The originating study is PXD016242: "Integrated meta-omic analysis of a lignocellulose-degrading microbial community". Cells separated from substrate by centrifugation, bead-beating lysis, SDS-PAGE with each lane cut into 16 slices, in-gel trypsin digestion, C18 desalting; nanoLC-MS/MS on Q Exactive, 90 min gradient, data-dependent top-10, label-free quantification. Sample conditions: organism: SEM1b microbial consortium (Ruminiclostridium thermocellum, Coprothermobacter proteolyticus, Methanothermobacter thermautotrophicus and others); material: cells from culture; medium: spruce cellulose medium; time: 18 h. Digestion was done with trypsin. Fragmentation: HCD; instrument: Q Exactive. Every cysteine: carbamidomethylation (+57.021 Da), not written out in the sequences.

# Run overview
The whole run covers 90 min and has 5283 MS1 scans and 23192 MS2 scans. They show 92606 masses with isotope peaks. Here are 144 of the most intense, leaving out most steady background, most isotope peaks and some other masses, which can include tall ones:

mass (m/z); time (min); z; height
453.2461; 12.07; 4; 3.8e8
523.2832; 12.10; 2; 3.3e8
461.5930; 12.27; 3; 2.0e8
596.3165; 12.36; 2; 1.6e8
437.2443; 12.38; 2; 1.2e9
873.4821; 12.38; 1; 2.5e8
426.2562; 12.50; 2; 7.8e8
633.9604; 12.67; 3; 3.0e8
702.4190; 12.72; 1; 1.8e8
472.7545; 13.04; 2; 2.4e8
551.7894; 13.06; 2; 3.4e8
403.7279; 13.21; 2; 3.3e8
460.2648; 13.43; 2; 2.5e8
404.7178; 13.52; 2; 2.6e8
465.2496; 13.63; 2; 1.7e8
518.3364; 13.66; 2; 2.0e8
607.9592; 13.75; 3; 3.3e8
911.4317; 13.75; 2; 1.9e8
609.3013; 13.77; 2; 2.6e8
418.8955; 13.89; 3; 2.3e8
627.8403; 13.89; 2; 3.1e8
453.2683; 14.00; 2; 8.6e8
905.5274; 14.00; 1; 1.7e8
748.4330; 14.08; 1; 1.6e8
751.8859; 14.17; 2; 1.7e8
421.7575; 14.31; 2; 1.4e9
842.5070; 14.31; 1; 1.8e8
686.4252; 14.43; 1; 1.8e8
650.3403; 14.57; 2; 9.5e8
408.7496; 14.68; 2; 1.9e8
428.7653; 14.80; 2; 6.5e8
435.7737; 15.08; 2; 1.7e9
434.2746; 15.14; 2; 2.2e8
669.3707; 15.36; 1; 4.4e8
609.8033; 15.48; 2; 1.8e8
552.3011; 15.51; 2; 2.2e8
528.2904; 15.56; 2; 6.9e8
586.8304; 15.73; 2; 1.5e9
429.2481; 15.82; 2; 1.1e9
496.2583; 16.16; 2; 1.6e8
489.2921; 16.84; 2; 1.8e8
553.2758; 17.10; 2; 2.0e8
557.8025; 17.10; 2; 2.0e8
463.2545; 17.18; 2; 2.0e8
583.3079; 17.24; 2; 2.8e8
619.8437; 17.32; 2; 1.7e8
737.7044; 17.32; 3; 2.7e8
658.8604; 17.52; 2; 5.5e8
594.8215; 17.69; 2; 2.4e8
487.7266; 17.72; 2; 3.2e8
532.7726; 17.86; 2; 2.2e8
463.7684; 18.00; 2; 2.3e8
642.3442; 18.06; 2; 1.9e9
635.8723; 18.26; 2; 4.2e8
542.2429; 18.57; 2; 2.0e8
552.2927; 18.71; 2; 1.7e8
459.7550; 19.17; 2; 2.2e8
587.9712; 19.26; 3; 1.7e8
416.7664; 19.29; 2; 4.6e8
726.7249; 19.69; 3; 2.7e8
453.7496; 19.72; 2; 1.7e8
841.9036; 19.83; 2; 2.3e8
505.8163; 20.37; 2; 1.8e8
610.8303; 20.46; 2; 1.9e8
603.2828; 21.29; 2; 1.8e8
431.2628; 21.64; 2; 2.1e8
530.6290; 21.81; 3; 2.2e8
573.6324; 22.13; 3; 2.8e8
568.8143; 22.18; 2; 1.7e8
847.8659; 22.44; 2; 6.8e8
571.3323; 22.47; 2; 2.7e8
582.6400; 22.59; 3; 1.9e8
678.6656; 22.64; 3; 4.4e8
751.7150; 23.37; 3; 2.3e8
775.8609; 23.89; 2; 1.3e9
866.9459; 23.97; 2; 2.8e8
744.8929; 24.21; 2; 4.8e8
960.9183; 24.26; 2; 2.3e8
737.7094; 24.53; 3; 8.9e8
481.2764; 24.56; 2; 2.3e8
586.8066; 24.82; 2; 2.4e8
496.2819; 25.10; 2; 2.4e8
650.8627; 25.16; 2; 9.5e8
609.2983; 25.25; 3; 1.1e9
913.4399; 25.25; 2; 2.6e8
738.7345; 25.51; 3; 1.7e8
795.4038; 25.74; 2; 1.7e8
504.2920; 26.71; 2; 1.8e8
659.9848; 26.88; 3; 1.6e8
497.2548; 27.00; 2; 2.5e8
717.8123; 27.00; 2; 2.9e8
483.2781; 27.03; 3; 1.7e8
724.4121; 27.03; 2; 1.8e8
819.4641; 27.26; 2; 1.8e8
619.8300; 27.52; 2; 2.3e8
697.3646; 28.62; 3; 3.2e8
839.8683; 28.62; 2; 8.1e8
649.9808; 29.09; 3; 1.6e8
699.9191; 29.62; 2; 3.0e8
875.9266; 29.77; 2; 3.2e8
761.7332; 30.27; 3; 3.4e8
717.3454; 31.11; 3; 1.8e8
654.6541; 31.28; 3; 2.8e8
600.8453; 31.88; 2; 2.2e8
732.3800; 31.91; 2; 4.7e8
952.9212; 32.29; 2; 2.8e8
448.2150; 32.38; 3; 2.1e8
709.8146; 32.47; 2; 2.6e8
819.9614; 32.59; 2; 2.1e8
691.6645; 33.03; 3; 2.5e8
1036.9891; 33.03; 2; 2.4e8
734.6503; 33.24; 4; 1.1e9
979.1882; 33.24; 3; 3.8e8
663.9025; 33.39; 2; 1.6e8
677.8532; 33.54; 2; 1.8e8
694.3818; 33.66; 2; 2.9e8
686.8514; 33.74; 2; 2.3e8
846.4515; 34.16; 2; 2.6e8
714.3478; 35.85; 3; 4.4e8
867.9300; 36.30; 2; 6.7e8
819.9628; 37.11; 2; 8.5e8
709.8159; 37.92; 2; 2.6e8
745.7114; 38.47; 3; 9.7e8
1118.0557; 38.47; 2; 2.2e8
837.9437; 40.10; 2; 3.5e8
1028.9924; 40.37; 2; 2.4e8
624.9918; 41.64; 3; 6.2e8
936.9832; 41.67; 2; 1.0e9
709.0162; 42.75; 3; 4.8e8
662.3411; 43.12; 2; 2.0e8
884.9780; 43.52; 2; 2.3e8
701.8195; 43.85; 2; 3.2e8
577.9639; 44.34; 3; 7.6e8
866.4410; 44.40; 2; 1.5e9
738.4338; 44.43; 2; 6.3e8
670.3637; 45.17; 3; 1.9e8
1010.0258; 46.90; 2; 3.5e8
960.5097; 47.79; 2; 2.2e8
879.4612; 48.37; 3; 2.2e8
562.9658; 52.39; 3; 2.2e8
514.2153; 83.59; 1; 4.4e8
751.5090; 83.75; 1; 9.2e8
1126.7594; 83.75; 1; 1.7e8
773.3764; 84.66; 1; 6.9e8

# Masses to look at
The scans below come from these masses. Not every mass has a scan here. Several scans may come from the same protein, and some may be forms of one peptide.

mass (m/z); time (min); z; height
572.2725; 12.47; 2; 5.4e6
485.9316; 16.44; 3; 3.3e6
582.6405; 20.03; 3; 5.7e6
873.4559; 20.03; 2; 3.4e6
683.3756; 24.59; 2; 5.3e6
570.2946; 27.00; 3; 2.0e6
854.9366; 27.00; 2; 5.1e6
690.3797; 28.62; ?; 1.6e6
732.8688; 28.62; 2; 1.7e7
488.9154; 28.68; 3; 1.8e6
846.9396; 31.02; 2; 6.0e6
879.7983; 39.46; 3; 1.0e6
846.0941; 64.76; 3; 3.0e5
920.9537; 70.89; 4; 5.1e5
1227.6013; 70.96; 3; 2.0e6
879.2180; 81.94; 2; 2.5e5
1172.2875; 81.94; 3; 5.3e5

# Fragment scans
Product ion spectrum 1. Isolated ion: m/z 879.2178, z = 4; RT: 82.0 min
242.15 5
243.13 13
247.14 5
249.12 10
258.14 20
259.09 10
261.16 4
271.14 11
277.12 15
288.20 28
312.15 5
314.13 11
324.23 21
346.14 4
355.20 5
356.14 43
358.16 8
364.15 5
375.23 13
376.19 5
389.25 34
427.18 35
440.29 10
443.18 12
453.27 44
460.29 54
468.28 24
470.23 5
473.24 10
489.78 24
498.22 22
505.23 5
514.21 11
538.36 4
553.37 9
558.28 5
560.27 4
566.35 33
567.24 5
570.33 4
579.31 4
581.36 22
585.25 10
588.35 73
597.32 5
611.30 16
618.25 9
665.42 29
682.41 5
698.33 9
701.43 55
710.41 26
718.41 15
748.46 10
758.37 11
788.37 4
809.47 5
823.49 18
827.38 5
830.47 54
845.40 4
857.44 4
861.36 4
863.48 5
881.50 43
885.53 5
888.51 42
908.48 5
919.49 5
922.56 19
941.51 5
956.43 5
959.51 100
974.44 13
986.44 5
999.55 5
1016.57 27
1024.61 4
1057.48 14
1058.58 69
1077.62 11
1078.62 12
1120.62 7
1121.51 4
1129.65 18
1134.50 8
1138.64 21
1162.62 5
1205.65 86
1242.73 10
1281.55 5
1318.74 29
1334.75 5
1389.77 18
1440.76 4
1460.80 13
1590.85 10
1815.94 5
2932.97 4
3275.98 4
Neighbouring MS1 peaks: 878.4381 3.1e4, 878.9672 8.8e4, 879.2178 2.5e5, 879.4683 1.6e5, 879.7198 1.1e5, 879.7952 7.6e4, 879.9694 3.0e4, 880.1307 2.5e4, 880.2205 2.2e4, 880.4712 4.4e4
Peak annotations: 288.20 y2, 389.25 y3, 460.29 y4, 588.35 y5, 701.43 y6, 830.47 y7, 959.51 y8, 1058.58 y9, 1205.65 y10, 1318.74 y11, 1389.77 y12, 1460.80 y13, 1815.94 y16, 908.48 y16^2, 258.14 b3, 355.20 b4, 468.28 b5, 581.36 b6, 710.41 b7, 823.49 b8, 922.56 b9, 1138.64 b11, 1334.75 b13, 570.33 y5-H2O, 941.51 y8-H2O, 1120.62 b11-H2O, 440.29 a5, 553.37 a6, 682.41 a7, 242.15 internal LQ, 243.13 internal IE, 247.14 internal VF, 249.12 internal FE-CO, 259.09 internal EE, 261.16 internal LF, 277.12 internal FE, 312.15 internal DPV, 314.13 internal TDP, 324.23 internal IPL, 346.14 internal FES-H2O, 356.14 internal PEE, 358.16 internal VEE, 364.15 internal FES, 376.19 internal VFE, 427.18 internal PEEA, 443.18 internal ESPE, 453.27 internal PLIE, 473.24 internal PVFE, 498.22 internal PEEAA, 505.23 internal FVEE, 560.27 internal PVFES, 566.35 internal PLIEI, 611.30 internal PEEAAL, 665.42 internal PLIEIV
Call: SGIPLIEIVTDPVFESPEEAALFVEELQATLR via the M+1 peak - 0.99

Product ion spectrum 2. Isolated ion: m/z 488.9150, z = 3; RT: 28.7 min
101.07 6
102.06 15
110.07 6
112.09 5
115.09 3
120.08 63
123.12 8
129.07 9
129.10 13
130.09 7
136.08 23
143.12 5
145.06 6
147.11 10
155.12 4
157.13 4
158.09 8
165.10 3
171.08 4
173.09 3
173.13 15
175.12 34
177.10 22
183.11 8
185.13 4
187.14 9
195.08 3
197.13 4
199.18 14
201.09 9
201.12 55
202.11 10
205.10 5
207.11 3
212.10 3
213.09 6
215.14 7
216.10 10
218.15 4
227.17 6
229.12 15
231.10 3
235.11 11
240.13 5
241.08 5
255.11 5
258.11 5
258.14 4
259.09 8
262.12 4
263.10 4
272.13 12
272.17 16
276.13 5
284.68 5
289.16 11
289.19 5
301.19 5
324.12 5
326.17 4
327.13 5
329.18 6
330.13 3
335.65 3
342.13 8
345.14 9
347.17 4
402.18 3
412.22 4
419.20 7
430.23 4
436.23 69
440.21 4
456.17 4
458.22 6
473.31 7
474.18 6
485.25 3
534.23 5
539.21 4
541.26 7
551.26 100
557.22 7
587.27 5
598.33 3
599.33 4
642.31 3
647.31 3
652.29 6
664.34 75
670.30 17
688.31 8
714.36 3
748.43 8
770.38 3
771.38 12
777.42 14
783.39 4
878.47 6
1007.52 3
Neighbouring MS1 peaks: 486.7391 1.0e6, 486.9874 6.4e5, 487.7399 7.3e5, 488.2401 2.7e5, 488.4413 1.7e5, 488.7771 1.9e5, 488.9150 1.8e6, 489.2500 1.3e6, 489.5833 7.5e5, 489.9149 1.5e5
Peak annotations: 175.12 y1, 289.16 y2, 436.23 y3, 551.26 y4, 276.13 y4^2, 664.34 y5, 777.42 y6, 878.47 y7, 1007.52 y8, 201.12 b2, 258.14 b3, 329.18 b4, 458.22 b5, 587.27 b6, 688.31 b7, 158.09 y1-NH3, 272.13 y2-NH3, 419.20 y3-NH3, 534.23 y4-NH3, 647.31 y5-NH3, 183.11 b2-H2O, 240.13 b3-H2O, 440.21 b5-H2O, 670.30 b7-H2O, 783.39 b8-H2O, 173.13 a2, 301.19 a4, 430.23 a5, 101.07 internal GA-CO, 129.07 internal GA, 145.06 internal SG, 173.09 internal AE-CO, 187.14 internal TL-CO, 197.13 internal TL-H2O, 199.18 internal LL-CO, 201.09 internal AE, 213.09 internal ET-H2O, 215.14 internal TL, 216.10 internal SGA, 227.17 internal LL, 229.12 internal LD, 231.10 internal ET, 235.11 internal DF-CO, 241.08 internal EE-H2O, 258.11 internal GAE, 259.09 internal EE, 263.10 internal DF, 330.13 internal AEE, 345.14 internal SGAE, 102.06 immonium E, 112.09 immonium R-NH3, 120.08 immonium F
Call: LSGAEETLLDFNR - 0.99
Apparently also in the isolation window: GFGDIFYR, 2+, precursor 487.74. Ions: 205.10 b2, 262.12 b3, 485.25 y3, 598.33 y4, 770.38 y6

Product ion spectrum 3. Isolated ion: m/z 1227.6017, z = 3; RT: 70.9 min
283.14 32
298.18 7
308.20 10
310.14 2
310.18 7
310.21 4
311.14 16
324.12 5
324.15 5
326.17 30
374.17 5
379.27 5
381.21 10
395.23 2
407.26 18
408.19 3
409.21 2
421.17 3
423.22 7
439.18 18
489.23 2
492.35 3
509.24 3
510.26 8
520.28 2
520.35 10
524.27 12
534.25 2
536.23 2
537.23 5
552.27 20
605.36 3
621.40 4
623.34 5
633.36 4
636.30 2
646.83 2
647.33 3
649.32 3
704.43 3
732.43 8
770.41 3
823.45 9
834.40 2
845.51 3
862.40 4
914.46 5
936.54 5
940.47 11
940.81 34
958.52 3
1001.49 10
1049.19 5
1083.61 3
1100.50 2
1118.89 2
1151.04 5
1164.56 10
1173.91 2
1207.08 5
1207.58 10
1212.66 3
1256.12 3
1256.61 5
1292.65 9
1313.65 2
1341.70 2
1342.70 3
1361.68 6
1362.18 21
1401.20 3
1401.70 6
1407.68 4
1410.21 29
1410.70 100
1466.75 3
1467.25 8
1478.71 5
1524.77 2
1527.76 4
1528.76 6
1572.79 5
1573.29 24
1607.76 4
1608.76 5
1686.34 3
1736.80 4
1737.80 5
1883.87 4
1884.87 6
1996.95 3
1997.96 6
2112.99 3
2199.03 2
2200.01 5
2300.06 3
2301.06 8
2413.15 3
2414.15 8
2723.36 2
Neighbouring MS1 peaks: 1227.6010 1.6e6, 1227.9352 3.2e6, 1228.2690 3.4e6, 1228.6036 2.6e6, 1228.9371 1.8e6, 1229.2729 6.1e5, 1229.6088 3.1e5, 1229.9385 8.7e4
Peak annotations: 310.18 y2, 381.21 y3, 510.26 y4, 623.34 y5, 770.41 y6, 914.46 y8, 1001.49 y9, 1164.56 y10, 1292.65 y11, 646.83 y11^2, 1407.68 y12, 1478.71 y13, 1607.76 y14, 1736.80 y15, 1883.87 y16, 1996.95 y17, 2199.03 y19, 2300.06 y20, 2413.15 y21, 1207.08 y21^2, 1256.61 y22^2, 1361.68 y24^2, 1410.21 y25^2, 1466.75 y26^2, 1572.79 y28^2, 311.14 b2, 408.19 b3, 537.23 b4, 862.40 b7, 1401.20 y25-H2O^2, 1401.70 y25-NH3^2, 283.14 a2, 509.24 a4, 834.40 a7, 308.20 internal LPP, 310.21 internal PLV, 324.15 internal PEP, 326.17 internal PDL, 374.17 internal FPE, 407.26 internal PPLV, 423.22 internal PDLP, 439.18 internal PEPD, 520.28 internal PDLPP, 520.35 internal PPLVL, 552.27 internal PEPDL, 621.40 internal PPLVLT, 633.36 internal PDLPPL, 649.32 internal PEPDLP, 647.33 y11^2 isotope, 1207.58 y21^2 isotope, 1467.25 y26^2 isotope, 1608.76 y14 isotope, 1737.80 y15 isotope, 1884.87 y16 isotope, 1997.96 y17 isotope, 2301.06 y20 isotope, 2414.15 y21 isotope
Call: YFPEPDLPPLVLTSDLFEEADKYSGSFLEAYK - 0.99

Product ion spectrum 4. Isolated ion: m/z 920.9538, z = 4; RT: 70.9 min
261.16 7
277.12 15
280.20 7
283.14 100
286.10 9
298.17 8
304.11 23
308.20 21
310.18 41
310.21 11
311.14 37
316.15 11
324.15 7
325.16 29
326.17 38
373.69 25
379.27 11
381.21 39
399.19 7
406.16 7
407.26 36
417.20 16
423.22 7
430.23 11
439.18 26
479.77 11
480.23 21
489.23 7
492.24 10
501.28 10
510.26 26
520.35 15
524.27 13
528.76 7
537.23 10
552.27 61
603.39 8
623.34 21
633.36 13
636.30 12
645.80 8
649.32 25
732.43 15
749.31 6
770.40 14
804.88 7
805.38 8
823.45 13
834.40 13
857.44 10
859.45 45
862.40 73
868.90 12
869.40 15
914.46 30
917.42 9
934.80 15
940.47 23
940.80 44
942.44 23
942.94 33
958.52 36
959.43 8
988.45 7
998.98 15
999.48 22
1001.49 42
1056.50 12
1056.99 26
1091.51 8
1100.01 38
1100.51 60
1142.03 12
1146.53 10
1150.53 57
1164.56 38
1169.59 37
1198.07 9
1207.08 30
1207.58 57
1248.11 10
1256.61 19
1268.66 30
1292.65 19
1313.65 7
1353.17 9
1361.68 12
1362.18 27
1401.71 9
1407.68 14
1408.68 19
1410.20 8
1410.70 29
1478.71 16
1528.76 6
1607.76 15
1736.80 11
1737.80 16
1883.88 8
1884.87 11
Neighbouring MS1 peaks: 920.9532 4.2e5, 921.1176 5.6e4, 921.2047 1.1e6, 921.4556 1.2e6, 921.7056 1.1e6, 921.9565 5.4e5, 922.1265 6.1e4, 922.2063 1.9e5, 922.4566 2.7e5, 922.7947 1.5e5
The same neutral mass as scan 3, in a different charge state and at about the same time. Recurring here: scan 3's y13, y14, y15, y16, y21^2, y22^2, y24^2 and y25^2.
Peak annotations: 310.18 y2, 381.21 y3, 510.26 y4, 623.34 y5, 770.40 y6, 857.44 y7, 914.46 y8, 1001.49 y9, 1164.56 y10, 1292.65 y11, 1407.68 y12, 1478.71 y13, 1607.76 y14, 1736.80 y15, 868.90 y15^2, 1883.88 y16, 942.44 y16^2, 998.98 y17^2, 1100.01 y19^2, 1150.53 y20^2, 1207.08 y21^2, 1256.61 y22^2, 1361.68 y24^2, 1410.20 y25^2, 940.47 y25^3, 311.14 b2, 537.23 b4, 749.31 b6, 862.40 b7, 1056.50 b9, 1169.59 b10, 1268.66 b11, 492.24 y4-H2O, 1142.03 y20-NH3^2, 1198.07 y21-H2O^2, 1353.17 y24-NH3^2, 283.14 a2, 834.40 a7, 261.16 internal LF, 277.12 internal FE, 286.10 internal TSD-H2O, 304.11 internal TSD, 308.20 internal LPP, 310.21 internal PLV, 316.15 internal SDL, 324.15 internal PEP, 326.17 internal PDL, 406.16 internal FEE, 407.26 internal PPLV, 417.20 internal LTSD, 423.22 internal PDLP, 439.18 internal PEPD, 520.35 internal PPLVL, 552.27 internal PEPDL, 633.36 internal PDLPPL, 649.32 internal PEPDLP, 869.40 y15^2 isotope, 940.80 y25^3 isotope, 942.94 y16^2 isotope, 999.48 y17^2 isotope, 1100.51 y19^2 isotope, 1207.58 y21^2 isotope, 1362.18 y24^2 isotope, 1408.68 y12 isotope, 1737.80 y15 isotope, 1884.87 y16 isotope
Call: YFPEPDLPPLVLTSDLFEEADKYSGSFLEAYK - 0.99

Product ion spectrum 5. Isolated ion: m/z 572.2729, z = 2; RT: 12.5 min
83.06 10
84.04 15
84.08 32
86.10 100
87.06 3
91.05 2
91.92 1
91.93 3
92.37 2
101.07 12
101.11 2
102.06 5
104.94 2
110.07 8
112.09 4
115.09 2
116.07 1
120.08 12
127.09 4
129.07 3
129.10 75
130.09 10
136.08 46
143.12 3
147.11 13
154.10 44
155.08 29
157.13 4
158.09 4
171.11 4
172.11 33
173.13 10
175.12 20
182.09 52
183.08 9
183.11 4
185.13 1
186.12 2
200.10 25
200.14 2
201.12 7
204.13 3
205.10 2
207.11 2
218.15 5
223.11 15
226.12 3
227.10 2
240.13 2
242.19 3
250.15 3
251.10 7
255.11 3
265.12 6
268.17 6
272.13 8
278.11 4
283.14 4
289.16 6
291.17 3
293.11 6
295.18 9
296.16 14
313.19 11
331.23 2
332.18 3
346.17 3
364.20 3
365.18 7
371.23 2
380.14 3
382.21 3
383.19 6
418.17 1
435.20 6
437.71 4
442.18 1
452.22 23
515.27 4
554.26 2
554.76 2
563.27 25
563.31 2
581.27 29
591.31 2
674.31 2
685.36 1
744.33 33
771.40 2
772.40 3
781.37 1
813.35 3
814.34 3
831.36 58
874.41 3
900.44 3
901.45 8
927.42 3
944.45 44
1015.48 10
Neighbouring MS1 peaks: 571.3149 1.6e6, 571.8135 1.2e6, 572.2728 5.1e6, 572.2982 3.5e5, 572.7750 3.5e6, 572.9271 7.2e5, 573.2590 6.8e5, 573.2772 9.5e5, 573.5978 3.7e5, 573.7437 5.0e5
Peak annotations: 175.12 y1, 289.16 y2, 452.22 y3, 581.27 y4, 744.33 y5, 831.36 y6, 944.45 y7, 1015.48 y8, 200.10 b2, 313.19 b3, 158.09 y1-NH3, 272.13 y2-NH3, 435.20 y3-NH3, 813.35 y6-H2O, 814.34 y6-NH3, 927.42 y7-NH3, 182.09 b2-H2O, 183.08 b2-NH3, 295.18 b3-H2O, 296.16 b3-NH3, 382.21 b4-H2O, 383.19 b4-NH3, 674.31 b6-H2O, 101.07 a1, 172.11 a2, 563.27 parent-H2O^2, 157.13 internal AL-CO, 173.13 internal LS-CO, 183.11 internal LS-H2O, 185.13 internal AL, 201.12 internal LS, 223.11 internal SY-CO, 251.10 internal SY, 265.12 internal YE-CO, 278.11 internal YN, 293.11 internal YE, 380.14 internal SYE, 84.04 immonium E-H2O, 86.10 immonium L/I, 87.06 immonium N, 102.06 immonium E, 112.09 immonium R-NH3, 136.08 immonium Y
Call: QALSYEYNR - 0.99

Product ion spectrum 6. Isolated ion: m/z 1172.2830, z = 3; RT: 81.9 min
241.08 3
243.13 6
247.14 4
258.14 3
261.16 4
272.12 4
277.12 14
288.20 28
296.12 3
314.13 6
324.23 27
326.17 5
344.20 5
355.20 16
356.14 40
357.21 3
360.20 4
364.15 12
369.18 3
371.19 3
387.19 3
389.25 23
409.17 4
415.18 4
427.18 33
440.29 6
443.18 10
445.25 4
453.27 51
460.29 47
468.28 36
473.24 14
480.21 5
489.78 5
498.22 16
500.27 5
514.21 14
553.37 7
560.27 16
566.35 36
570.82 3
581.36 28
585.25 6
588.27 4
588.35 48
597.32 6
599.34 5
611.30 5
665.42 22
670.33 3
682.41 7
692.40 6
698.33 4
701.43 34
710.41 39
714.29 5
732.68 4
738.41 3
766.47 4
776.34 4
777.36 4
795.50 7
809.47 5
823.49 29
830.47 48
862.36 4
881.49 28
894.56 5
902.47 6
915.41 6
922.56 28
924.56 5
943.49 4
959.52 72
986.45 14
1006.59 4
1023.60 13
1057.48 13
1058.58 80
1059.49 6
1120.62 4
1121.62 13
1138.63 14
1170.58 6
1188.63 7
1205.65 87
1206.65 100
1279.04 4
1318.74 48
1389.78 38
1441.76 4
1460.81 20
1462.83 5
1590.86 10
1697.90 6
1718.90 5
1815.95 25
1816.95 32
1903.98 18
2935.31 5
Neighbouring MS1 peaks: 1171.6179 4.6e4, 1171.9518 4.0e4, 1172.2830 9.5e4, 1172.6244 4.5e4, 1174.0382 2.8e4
Peak annotations: 288.20 y2, 389.25 y3, 460.29 y4, 588.35 y5, 701.43 y6, 830.47 y7, 959.52 y8, 1058.58 y9, 1205.65 y10, 1318.74 y11, 1389.78 y12, 1460.81 y13, 1718.90 y15, 1815.95 y16, 258.14 b3, 355.20 b4, 468.28 b5, 581.36 b6, 710.41 b7, 823.49 b8, 922.56 b9, 1023.60 b10, 1138.63 b11, 1697.90 b16, 1188.63 y10-NH3, 692.40 b7-H2O, 1120.62 b11-H2O, 440.29 a5, 553.37 a6, 682.41 a7, 795.50 a8, 894.56 a9, 243.13 internal IE, 247.14 internal VF, 261.16 internal LF, 272.12 internal EAA, 277.12 internal FE, 296.12 internal TDP-H2O, 314.13 internal TDP, 324.23 internal IPL, 344.20 internal PVF, 356.14 internal PEE, 364.15 internal FES, 371.19 internal ELQ, 427.18 internal PEEA, 443.18 internal ESPE, 453.27 internal PLIE, 473.24 internal PVFE, 498.22 internal PEEAA, 560.27 internal PVFES, 566.35 internal PLIEI, 611.30 internal PEEAAL, 665.42 internal PLIEIV, 1121.62 b11-H2O isotope, 1206.65 y10 isotope, 1816.95 y16 isotope
Call: SGIPLIEIVTDPVFESPEEAALFVEELQATLR via the M+2 peak - 0.99

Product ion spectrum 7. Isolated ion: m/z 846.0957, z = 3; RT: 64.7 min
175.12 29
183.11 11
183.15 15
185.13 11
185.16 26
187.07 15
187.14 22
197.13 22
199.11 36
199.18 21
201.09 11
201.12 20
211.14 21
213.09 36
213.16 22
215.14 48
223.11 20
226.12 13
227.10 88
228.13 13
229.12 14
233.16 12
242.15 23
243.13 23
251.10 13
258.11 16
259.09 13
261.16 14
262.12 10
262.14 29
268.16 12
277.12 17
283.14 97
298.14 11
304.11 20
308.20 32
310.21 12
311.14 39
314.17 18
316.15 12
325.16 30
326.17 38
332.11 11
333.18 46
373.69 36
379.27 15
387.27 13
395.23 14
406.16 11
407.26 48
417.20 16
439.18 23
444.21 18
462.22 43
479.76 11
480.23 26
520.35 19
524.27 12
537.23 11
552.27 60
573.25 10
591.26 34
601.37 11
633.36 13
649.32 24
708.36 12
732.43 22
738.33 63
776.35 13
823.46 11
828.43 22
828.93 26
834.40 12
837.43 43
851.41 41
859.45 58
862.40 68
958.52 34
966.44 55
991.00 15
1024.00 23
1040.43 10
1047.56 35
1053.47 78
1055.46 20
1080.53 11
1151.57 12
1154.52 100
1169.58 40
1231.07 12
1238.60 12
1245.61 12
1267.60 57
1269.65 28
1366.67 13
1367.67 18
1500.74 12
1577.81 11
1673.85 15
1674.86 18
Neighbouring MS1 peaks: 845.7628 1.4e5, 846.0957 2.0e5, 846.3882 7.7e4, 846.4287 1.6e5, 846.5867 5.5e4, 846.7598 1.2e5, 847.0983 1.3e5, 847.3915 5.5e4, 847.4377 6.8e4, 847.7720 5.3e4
Peak annotations: 262.14 y2, 333.18 y3, 462.22 y4, 591.26 y5, 738.33 y6, 851.41 y7, 966.44 y8, 1053.47 y9, 1154.52 y10, 1267.60 y11, 1366.67 y12, 1673.85 y15, 837.43 y15^2, 311.14 b2, 537.23 b4, 862.40 b7, 1169.58 b10, 316.15 y3-NH3, 444.21 y4-H2O, 573.25 y5-H2O, 828.43 y15-H2O^2, 1151.57 b10-H2O, 283.14 a2, 834.40 a7, 304.11 internal TSD, 308.20 internal LPP, 310.21 internal PLV, 326.17 internal PDL, 406.16 internal FEE, 407.26 internal PPLV, 417.20 internal LTSD, 439.18 internal PEPD, 520.35 internal PPLVL, 552.27 internal PEPDL, 633.36 internal PDLPPL, 649.32 internal PEPDLP, 828.93 y15-H2O^2 isotope, 1367.67 y12 isotope, 1674.86 y15 isotope
Call: YFPEPDLPPLVLTSDLFEEADK via the M+1 peak - 0.99

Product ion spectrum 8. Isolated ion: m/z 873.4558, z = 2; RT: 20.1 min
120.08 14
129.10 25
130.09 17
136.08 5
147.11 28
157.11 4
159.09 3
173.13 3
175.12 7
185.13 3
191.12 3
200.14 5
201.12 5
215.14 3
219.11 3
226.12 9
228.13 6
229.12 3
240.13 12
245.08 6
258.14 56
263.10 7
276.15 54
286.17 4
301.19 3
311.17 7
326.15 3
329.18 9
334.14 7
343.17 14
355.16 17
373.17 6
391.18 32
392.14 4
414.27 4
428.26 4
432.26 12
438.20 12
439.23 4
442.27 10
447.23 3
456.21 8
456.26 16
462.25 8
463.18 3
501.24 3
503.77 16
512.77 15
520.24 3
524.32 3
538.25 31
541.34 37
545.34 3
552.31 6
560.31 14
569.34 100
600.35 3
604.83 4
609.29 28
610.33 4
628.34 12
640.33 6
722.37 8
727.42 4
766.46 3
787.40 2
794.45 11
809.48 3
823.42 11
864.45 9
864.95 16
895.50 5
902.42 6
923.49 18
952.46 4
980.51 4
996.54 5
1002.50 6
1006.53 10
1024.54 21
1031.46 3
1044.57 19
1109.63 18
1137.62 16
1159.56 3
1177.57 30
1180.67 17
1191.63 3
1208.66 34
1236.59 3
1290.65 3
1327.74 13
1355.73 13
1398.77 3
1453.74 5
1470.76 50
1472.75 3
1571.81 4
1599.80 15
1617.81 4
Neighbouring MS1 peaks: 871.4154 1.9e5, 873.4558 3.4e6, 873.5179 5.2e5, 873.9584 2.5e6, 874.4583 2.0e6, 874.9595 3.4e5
Peak annotations: 147.11 y1, 276.15 y2, 391.18 y3, 538.25 y4, 609.29 y5, 722.37 y6, 823.42 y7, 952.46 y8, 1177.57 y10, 1290.65 y11, 343.17 b3, 456.26 b4, 569.34 b5, 794.45 b7, 923.49 b8, 462.25 b8^2, 1024.54 b9, 512.77 b9^2, 1137.62 b10, 1208.66 b11, 604.83 b11^2, 1355.73 b12, 1470.76 b13, 1599.80 b14, 129.10 y1-H2O, 130.09 y1-NH3, 258.14 y2-H2O, 373.17 y3-H2O, 520.24 y4-H2O, 1159.56 y10-H2O, 326.15 b3-NH3, 439.23 b4-NH3, 552.31 b5-NH3, 1006.53 b9-H2O, 503.77 b9-H2O^2, 560.31 b10-H2O^2, 1191.63 b11-NH3, 1453.74 b13-NH3, 428.26 a4, 541.34 a5, 766.46 a7, 895.50 a8, 996.54 a9, 1109.63 a10, 1180.67 a11, 1327.74 a12, 1571.81 a14, 864.45 parent-H2O^2, 864.95 parent-NH3^2, 185.13 internal LA, 191.12 internal AF-CO, 215.14 internal TL, 219.11 internal AF, 226.12 internal PQ, 245.08 internal DE, 263.10 internal FD, 286.17 internal TLA, 334.14 internal AFD, 355.16 internal PQE, 392.14 internal FDE, 456.21 internal PQET, 463.18 internal AFDE, 640.33 internal PQETLA, 120.08 immonium F
Call: RGEIIPQETLAFDEK - 0.99

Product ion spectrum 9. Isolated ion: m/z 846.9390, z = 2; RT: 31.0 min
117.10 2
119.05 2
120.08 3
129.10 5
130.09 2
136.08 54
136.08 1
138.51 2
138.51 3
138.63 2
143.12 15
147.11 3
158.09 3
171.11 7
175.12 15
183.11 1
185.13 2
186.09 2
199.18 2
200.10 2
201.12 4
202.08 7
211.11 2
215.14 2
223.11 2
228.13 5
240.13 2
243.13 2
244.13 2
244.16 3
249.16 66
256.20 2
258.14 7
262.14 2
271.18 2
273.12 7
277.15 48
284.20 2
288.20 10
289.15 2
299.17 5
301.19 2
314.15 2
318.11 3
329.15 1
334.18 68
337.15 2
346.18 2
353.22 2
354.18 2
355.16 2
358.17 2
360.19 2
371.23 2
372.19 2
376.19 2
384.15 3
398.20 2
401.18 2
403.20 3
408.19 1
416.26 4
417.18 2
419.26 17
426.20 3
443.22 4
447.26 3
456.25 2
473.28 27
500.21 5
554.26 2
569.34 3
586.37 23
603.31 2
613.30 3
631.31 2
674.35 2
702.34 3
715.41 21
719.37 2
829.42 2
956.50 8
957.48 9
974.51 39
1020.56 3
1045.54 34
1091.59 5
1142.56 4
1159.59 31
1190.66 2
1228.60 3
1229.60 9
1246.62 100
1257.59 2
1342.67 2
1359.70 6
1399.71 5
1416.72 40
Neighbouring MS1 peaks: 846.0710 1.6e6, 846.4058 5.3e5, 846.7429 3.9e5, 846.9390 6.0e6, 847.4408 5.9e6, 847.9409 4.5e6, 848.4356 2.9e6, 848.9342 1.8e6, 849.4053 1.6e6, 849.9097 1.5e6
Peak annotations: 175.12 y1, 288.20 y2, 416.26 y3, 473.28 y4, 586.37 y5, 715.41 y6, 974.51 y8, 1045.54 y9, 1159.59 y10, 1246.62 y11, 1359.70 y12, 1416.72 y13, 277.15 b2, 334.18 b3, 447.26 b4, 719.37 b7, 158.09 y1-NH3, 271.18 y2-NH3, 456.25 y4-NH3, 569.34 y5-NH3, 956.50 y8-H2O, 957.48 y8-NH3, 1142.56 y10-NH3, 1228.60 y11-H2O, 1229.60 y11-NH3, 1342.67 y12-NH3, 1399.71 y13-NH3, 631.31 b6-NH3, 702.34 b7-NH3, 829.42 b8-H2O, 249.16 a2, 419.26 a4, 143.12 internal LG-CO, 171.11 internal LG, 183.11 internal IS-H2O, 186.09 internal NA, 200.10 internal AQ, 201.12 internal IS, 202.08 internal SN, 215.14 internal EL-CO, 240.13 internal GIS-H2O, 243.13 internal EL, 258.14 internal GIS, 273.12 internal SNA, 284.20 internal LGI, 299.17 internal LGQ, 314.15 internal NAQ, 371.23 internal LGIS, 372.19 internal GISN, 401.18 internal SNAQ, 136.08 immonium Y
Call: YLGISNAQMELGQLR - 0.99
Apparently also in the isolation window: ASQAM[Oxidation]VAGASFMLLGPK, 2+, precursor 847.93. Ions: 147.11 y1, 244.16 y2, 301.19 y3, 358.17 b4, 1020.56 y10, 1091.59 y11, 1190.66 y12

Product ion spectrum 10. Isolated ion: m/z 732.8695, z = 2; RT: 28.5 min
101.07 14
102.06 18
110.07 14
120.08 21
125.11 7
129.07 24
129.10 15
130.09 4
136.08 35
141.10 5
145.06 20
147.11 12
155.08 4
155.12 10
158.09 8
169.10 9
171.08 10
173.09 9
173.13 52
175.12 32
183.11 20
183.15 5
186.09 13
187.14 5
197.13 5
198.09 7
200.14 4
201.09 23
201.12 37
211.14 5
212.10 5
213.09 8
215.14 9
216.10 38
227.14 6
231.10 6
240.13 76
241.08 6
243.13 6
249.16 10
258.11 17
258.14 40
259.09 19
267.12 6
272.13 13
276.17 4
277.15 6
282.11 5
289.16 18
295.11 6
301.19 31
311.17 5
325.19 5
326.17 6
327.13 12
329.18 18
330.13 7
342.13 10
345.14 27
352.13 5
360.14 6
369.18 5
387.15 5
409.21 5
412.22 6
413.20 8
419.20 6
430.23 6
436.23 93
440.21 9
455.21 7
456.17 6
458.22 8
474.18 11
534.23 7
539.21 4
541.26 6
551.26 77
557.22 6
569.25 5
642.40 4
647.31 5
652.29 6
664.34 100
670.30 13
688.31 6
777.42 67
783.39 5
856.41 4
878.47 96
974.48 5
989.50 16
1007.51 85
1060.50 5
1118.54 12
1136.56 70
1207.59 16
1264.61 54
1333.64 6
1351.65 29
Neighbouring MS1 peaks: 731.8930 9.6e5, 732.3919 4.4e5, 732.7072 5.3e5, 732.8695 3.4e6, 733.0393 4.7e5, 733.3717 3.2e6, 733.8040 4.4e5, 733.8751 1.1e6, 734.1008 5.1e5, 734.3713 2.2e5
Same neutral mass as scan 2, at another charge and at about the same time. The peaks in common include scan 2's y1, y2, y3, y4, y5, y6, y7 and y8.
Peak annotations: 175.12 y1, 289.16 y2, 436.23 y3, 551.26 y4, 664.34 y5, 777.42 y6, 878.47 y7, 1007.51 y8, 1136.56 y9, 1207.59 y10, 1264.61 y11, 1351.65 y12, 201.12 b2, 258.14 b3, 329.18 b4, 458.22 b5, 688.31 b7, 158.09 y1-NH3, 272.13 y2-NH3, 419.20 y3-NH3, 534.23 y4-NH3, 647.31 y5-NH3, 989.50 y8-H2O, 1118.54 y9-H2O, 1333.64 y12-H2O, 183.11 b2-H2O, 240.13 b3-H2O, 311.17 b4-H2O, 440.21 b5-H2O, 569.25 b6-H2O, 670.30 b7-H2O, 783.39 b8-H2O, 173.13 a2, 301.19 a4, 430.23 a5, 101.07 internal GA-CO, 129.07 internal GA, 145.06 internal SG, 173.09 internal AE-CO, 187.14 internal TL-CO, 197.13 internal TL-H2O, 198.09 internal SGA-H2O, 201.09 internal AE, 213.09 internal ET-H2O, 215.14 internal TL, 216.10 internal SGA, 231.10 internal ET, 241.08 internal EE-H2O, 258.11 internal GAE, 259.09 internal EE, 330.13 internal AEE, 342.13 internal EET-H2O, 345.14 internal SGAE, 360.14 internal EET, 387.15 internal GAEE, 102.06 immonium E, 120.08 immonium F
Call: LSGAEETLLDFNR - 0.99

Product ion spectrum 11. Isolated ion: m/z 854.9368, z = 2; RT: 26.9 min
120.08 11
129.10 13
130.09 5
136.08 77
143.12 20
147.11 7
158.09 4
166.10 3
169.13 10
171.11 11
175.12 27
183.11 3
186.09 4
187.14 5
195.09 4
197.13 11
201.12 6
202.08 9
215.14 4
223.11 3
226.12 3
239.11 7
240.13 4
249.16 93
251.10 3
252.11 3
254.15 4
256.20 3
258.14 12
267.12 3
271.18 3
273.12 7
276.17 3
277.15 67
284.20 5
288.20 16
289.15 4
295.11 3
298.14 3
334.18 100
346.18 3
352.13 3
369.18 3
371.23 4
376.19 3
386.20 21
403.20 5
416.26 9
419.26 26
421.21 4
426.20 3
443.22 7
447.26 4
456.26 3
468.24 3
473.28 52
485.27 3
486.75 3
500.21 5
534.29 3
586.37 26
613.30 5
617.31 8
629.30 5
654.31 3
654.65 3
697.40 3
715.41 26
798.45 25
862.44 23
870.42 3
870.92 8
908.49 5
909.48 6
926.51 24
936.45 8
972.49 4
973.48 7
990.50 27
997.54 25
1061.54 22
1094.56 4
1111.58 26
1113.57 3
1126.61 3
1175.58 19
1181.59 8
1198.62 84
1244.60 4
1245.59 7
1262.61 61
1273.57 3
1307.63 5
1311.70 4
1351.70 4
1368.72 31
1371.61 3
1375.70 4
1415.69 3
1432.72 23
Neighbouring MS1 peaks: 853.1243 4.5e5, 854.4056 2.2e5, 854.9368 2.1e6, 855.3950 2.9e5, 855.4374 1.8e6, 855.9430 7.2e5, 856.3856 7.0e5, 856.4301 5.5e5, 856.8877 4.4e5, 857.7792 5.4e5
Compared with scan 9, this peptide measures about 16.00 Da heavier. The peaks in common include that scan's b3, b4, y1, y2, y3, y4, y5 and y6. Shifted by that mass: that scan's y8 to 990.50, y9 to 1061.54, y10 to 1175.58, y11 to 1262.61, y12 to 1375.70.
Peak annotations: 175.12 y1, 288.20 y2, 416.26 y3, 473.28 y4, 586.37 y5, 715.41 y6, 862.44 y7, 990.50 y8, 1061.54 y9, 1175.58 y10, 1262.61 y11, 1375.70 y12, 1432.72 y13, 277.15 b2, 334.18 b3, 447.26 b4, 534.29 b5, 158.09 y1-NH3, 271.18 y2-NH3, 456.26 y4-NH3, 697.40 y6-H2O, 798.45 y7-CH4SO, 926.51 y8-CH4SO, 972.49 y8-H2O, 973.48 y8-NH3, 486.75 y8-H2O^2, 997.54 y9-CH4SO, 1111.58 y10-CH4SO, 1198.62 y11-CH4SO, 1244.60 y11-H2O, 1245.59 y11-NH3, 1311.70 y12-CH4SO, 1368.72 y13-CH4SO, 1415.69 y13-NH3, 249.16 a2, 419.26 a4, 143.12 internal LG-CO, 171.11 internal LG, 183.11 internal IS-H2O, 186.09 internal NA, 201.12 internal IS, 202.08 internal SN, 240.13 internal GIS-H2O, 258.14 internal GIS, 273.12 internal SNA, 284.20 internal LGI, 371.23 internal LGIS, 386.20 internal ISNA, 136.08 immonium Y
Call: YLGISNAQM[Oxidation]ELGQLR - 0.99

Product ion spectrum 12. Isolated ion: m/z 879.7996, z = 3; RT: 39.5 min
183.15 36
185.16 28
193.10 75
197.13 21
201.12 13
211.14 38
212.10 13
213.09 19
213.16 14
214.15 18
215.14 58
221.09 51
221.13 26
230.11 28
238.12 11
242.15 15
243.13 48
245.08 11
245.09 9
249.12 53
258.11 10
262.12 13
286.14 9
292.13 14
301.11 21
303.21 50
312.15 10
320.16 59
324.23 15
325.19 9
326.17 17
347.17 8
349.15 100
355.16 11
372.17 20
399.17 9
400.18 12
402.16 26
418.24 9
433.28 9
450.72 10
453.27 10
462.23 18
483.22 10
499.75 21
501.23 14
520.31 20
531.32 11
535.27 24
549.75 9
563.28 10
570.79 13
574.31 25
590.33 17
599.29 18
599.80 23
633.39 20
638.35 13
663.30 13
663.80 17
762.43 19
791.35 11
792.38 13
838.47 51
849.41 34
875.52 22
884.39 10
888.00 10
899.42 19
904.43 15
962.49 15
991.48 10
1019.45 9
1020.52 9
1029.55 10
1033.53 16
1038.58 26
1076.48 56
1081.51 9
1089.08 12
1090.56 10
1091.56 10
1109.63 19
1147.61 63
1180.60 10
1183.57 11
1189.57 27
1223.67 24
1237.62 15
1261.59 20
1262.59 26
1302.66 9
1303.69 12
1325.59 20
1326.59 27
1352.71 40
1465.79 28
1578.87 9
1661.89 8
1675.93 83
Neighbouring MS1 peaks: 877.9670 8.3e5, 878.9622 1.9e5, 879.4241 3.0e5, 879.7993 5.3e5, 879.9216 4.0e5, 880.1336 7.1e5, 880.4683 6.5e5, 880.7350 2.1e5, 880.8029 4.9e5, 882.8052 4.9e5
Peak annotations: 433.28 y4, 520.31 y5, 633.39 y6, 762.43 y7, 875.52 y8, 1038.58 y9, 1109.63 y10, 1223.67 y11, 1352.71 y12, 1465.79 y13, 1578.87 y14, 1675.93 y15, 838.47 y15^2, 888.00 y16^2, 221.09 b2, 349.15 b3, 462.23 b4, 563.28 b5, 1029.55 y19-NH3^2, 1237.62 b23-NH3^2, 193.10 a2, 301.11 internal QGD, 312.15 internal DVP, 324.23 internal PII, 400.18 internal QGDV, 402.16 internal TQGD, 453.27 internal PIIE, 638.35 internal PIIENA
Call: GYQITQGDVPIIENAYLELSTGKK - 0.99

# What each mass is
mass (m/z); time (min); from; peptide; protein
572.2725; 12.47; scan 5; QALSYEYNR; gatB
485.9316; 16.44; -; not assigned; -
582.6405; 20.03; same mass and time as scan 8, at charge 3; RGEIIPQETLAFDEK; gatB
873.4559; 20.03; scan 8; RGEIIPQETLAFDEK; gatB
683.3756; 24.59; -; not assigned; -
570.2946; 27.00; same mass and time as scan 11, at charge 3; YLGISNAQM[Oxidation]ELGQLR; gatB
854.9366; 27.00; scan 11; YLGISNAQM[Oxidation]ELGQLR; gatB
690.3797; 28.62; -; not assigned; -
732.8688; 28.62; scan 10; LSGAEETLLDFNR; gatB
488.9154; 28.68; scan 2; LSGAEETLLDFNR; gatB
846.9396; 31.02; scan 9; YLGISNAQMELGQLR; gatB
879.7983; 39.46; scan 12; GYQITQGDVPIIENAYLELSTGKK; gatB
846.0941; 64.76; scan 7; YFPEPDLPPLVLTSDLFEEADK via the M+1 peak; gatB
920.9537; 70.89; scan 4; YFPEPDLPPLVLTSDLFEEADKYSGSFLEAYK; gatB
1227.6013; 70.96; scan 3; YFPEPDLPPLVLTSDLFEEADKYSGSFLEAYK; gatB
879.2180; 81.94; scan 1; SGIPLIEIVTDPVFESPEEAALFVEELQATLR via the M+1 peak; gatB
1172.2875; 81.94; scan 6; SGIPLIEIVTDPVFESPEEAALFVEELQATLR via the M+2 peak; gatB

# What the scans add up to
- Scans 1, 2, 3, 4, 5, 6, 7, 8, 9, 10, 11 and 12: 8 peptides of Aspartyl/glutamyl-tRNA(Asn/Gln) amidotransferase subunit B (gatB, B5Y6U9, Coprothermobacter proteolyticus). These scans cover residues 89-112, 136-195, 225-233, 240-254 and 272-303 of its 474 residues.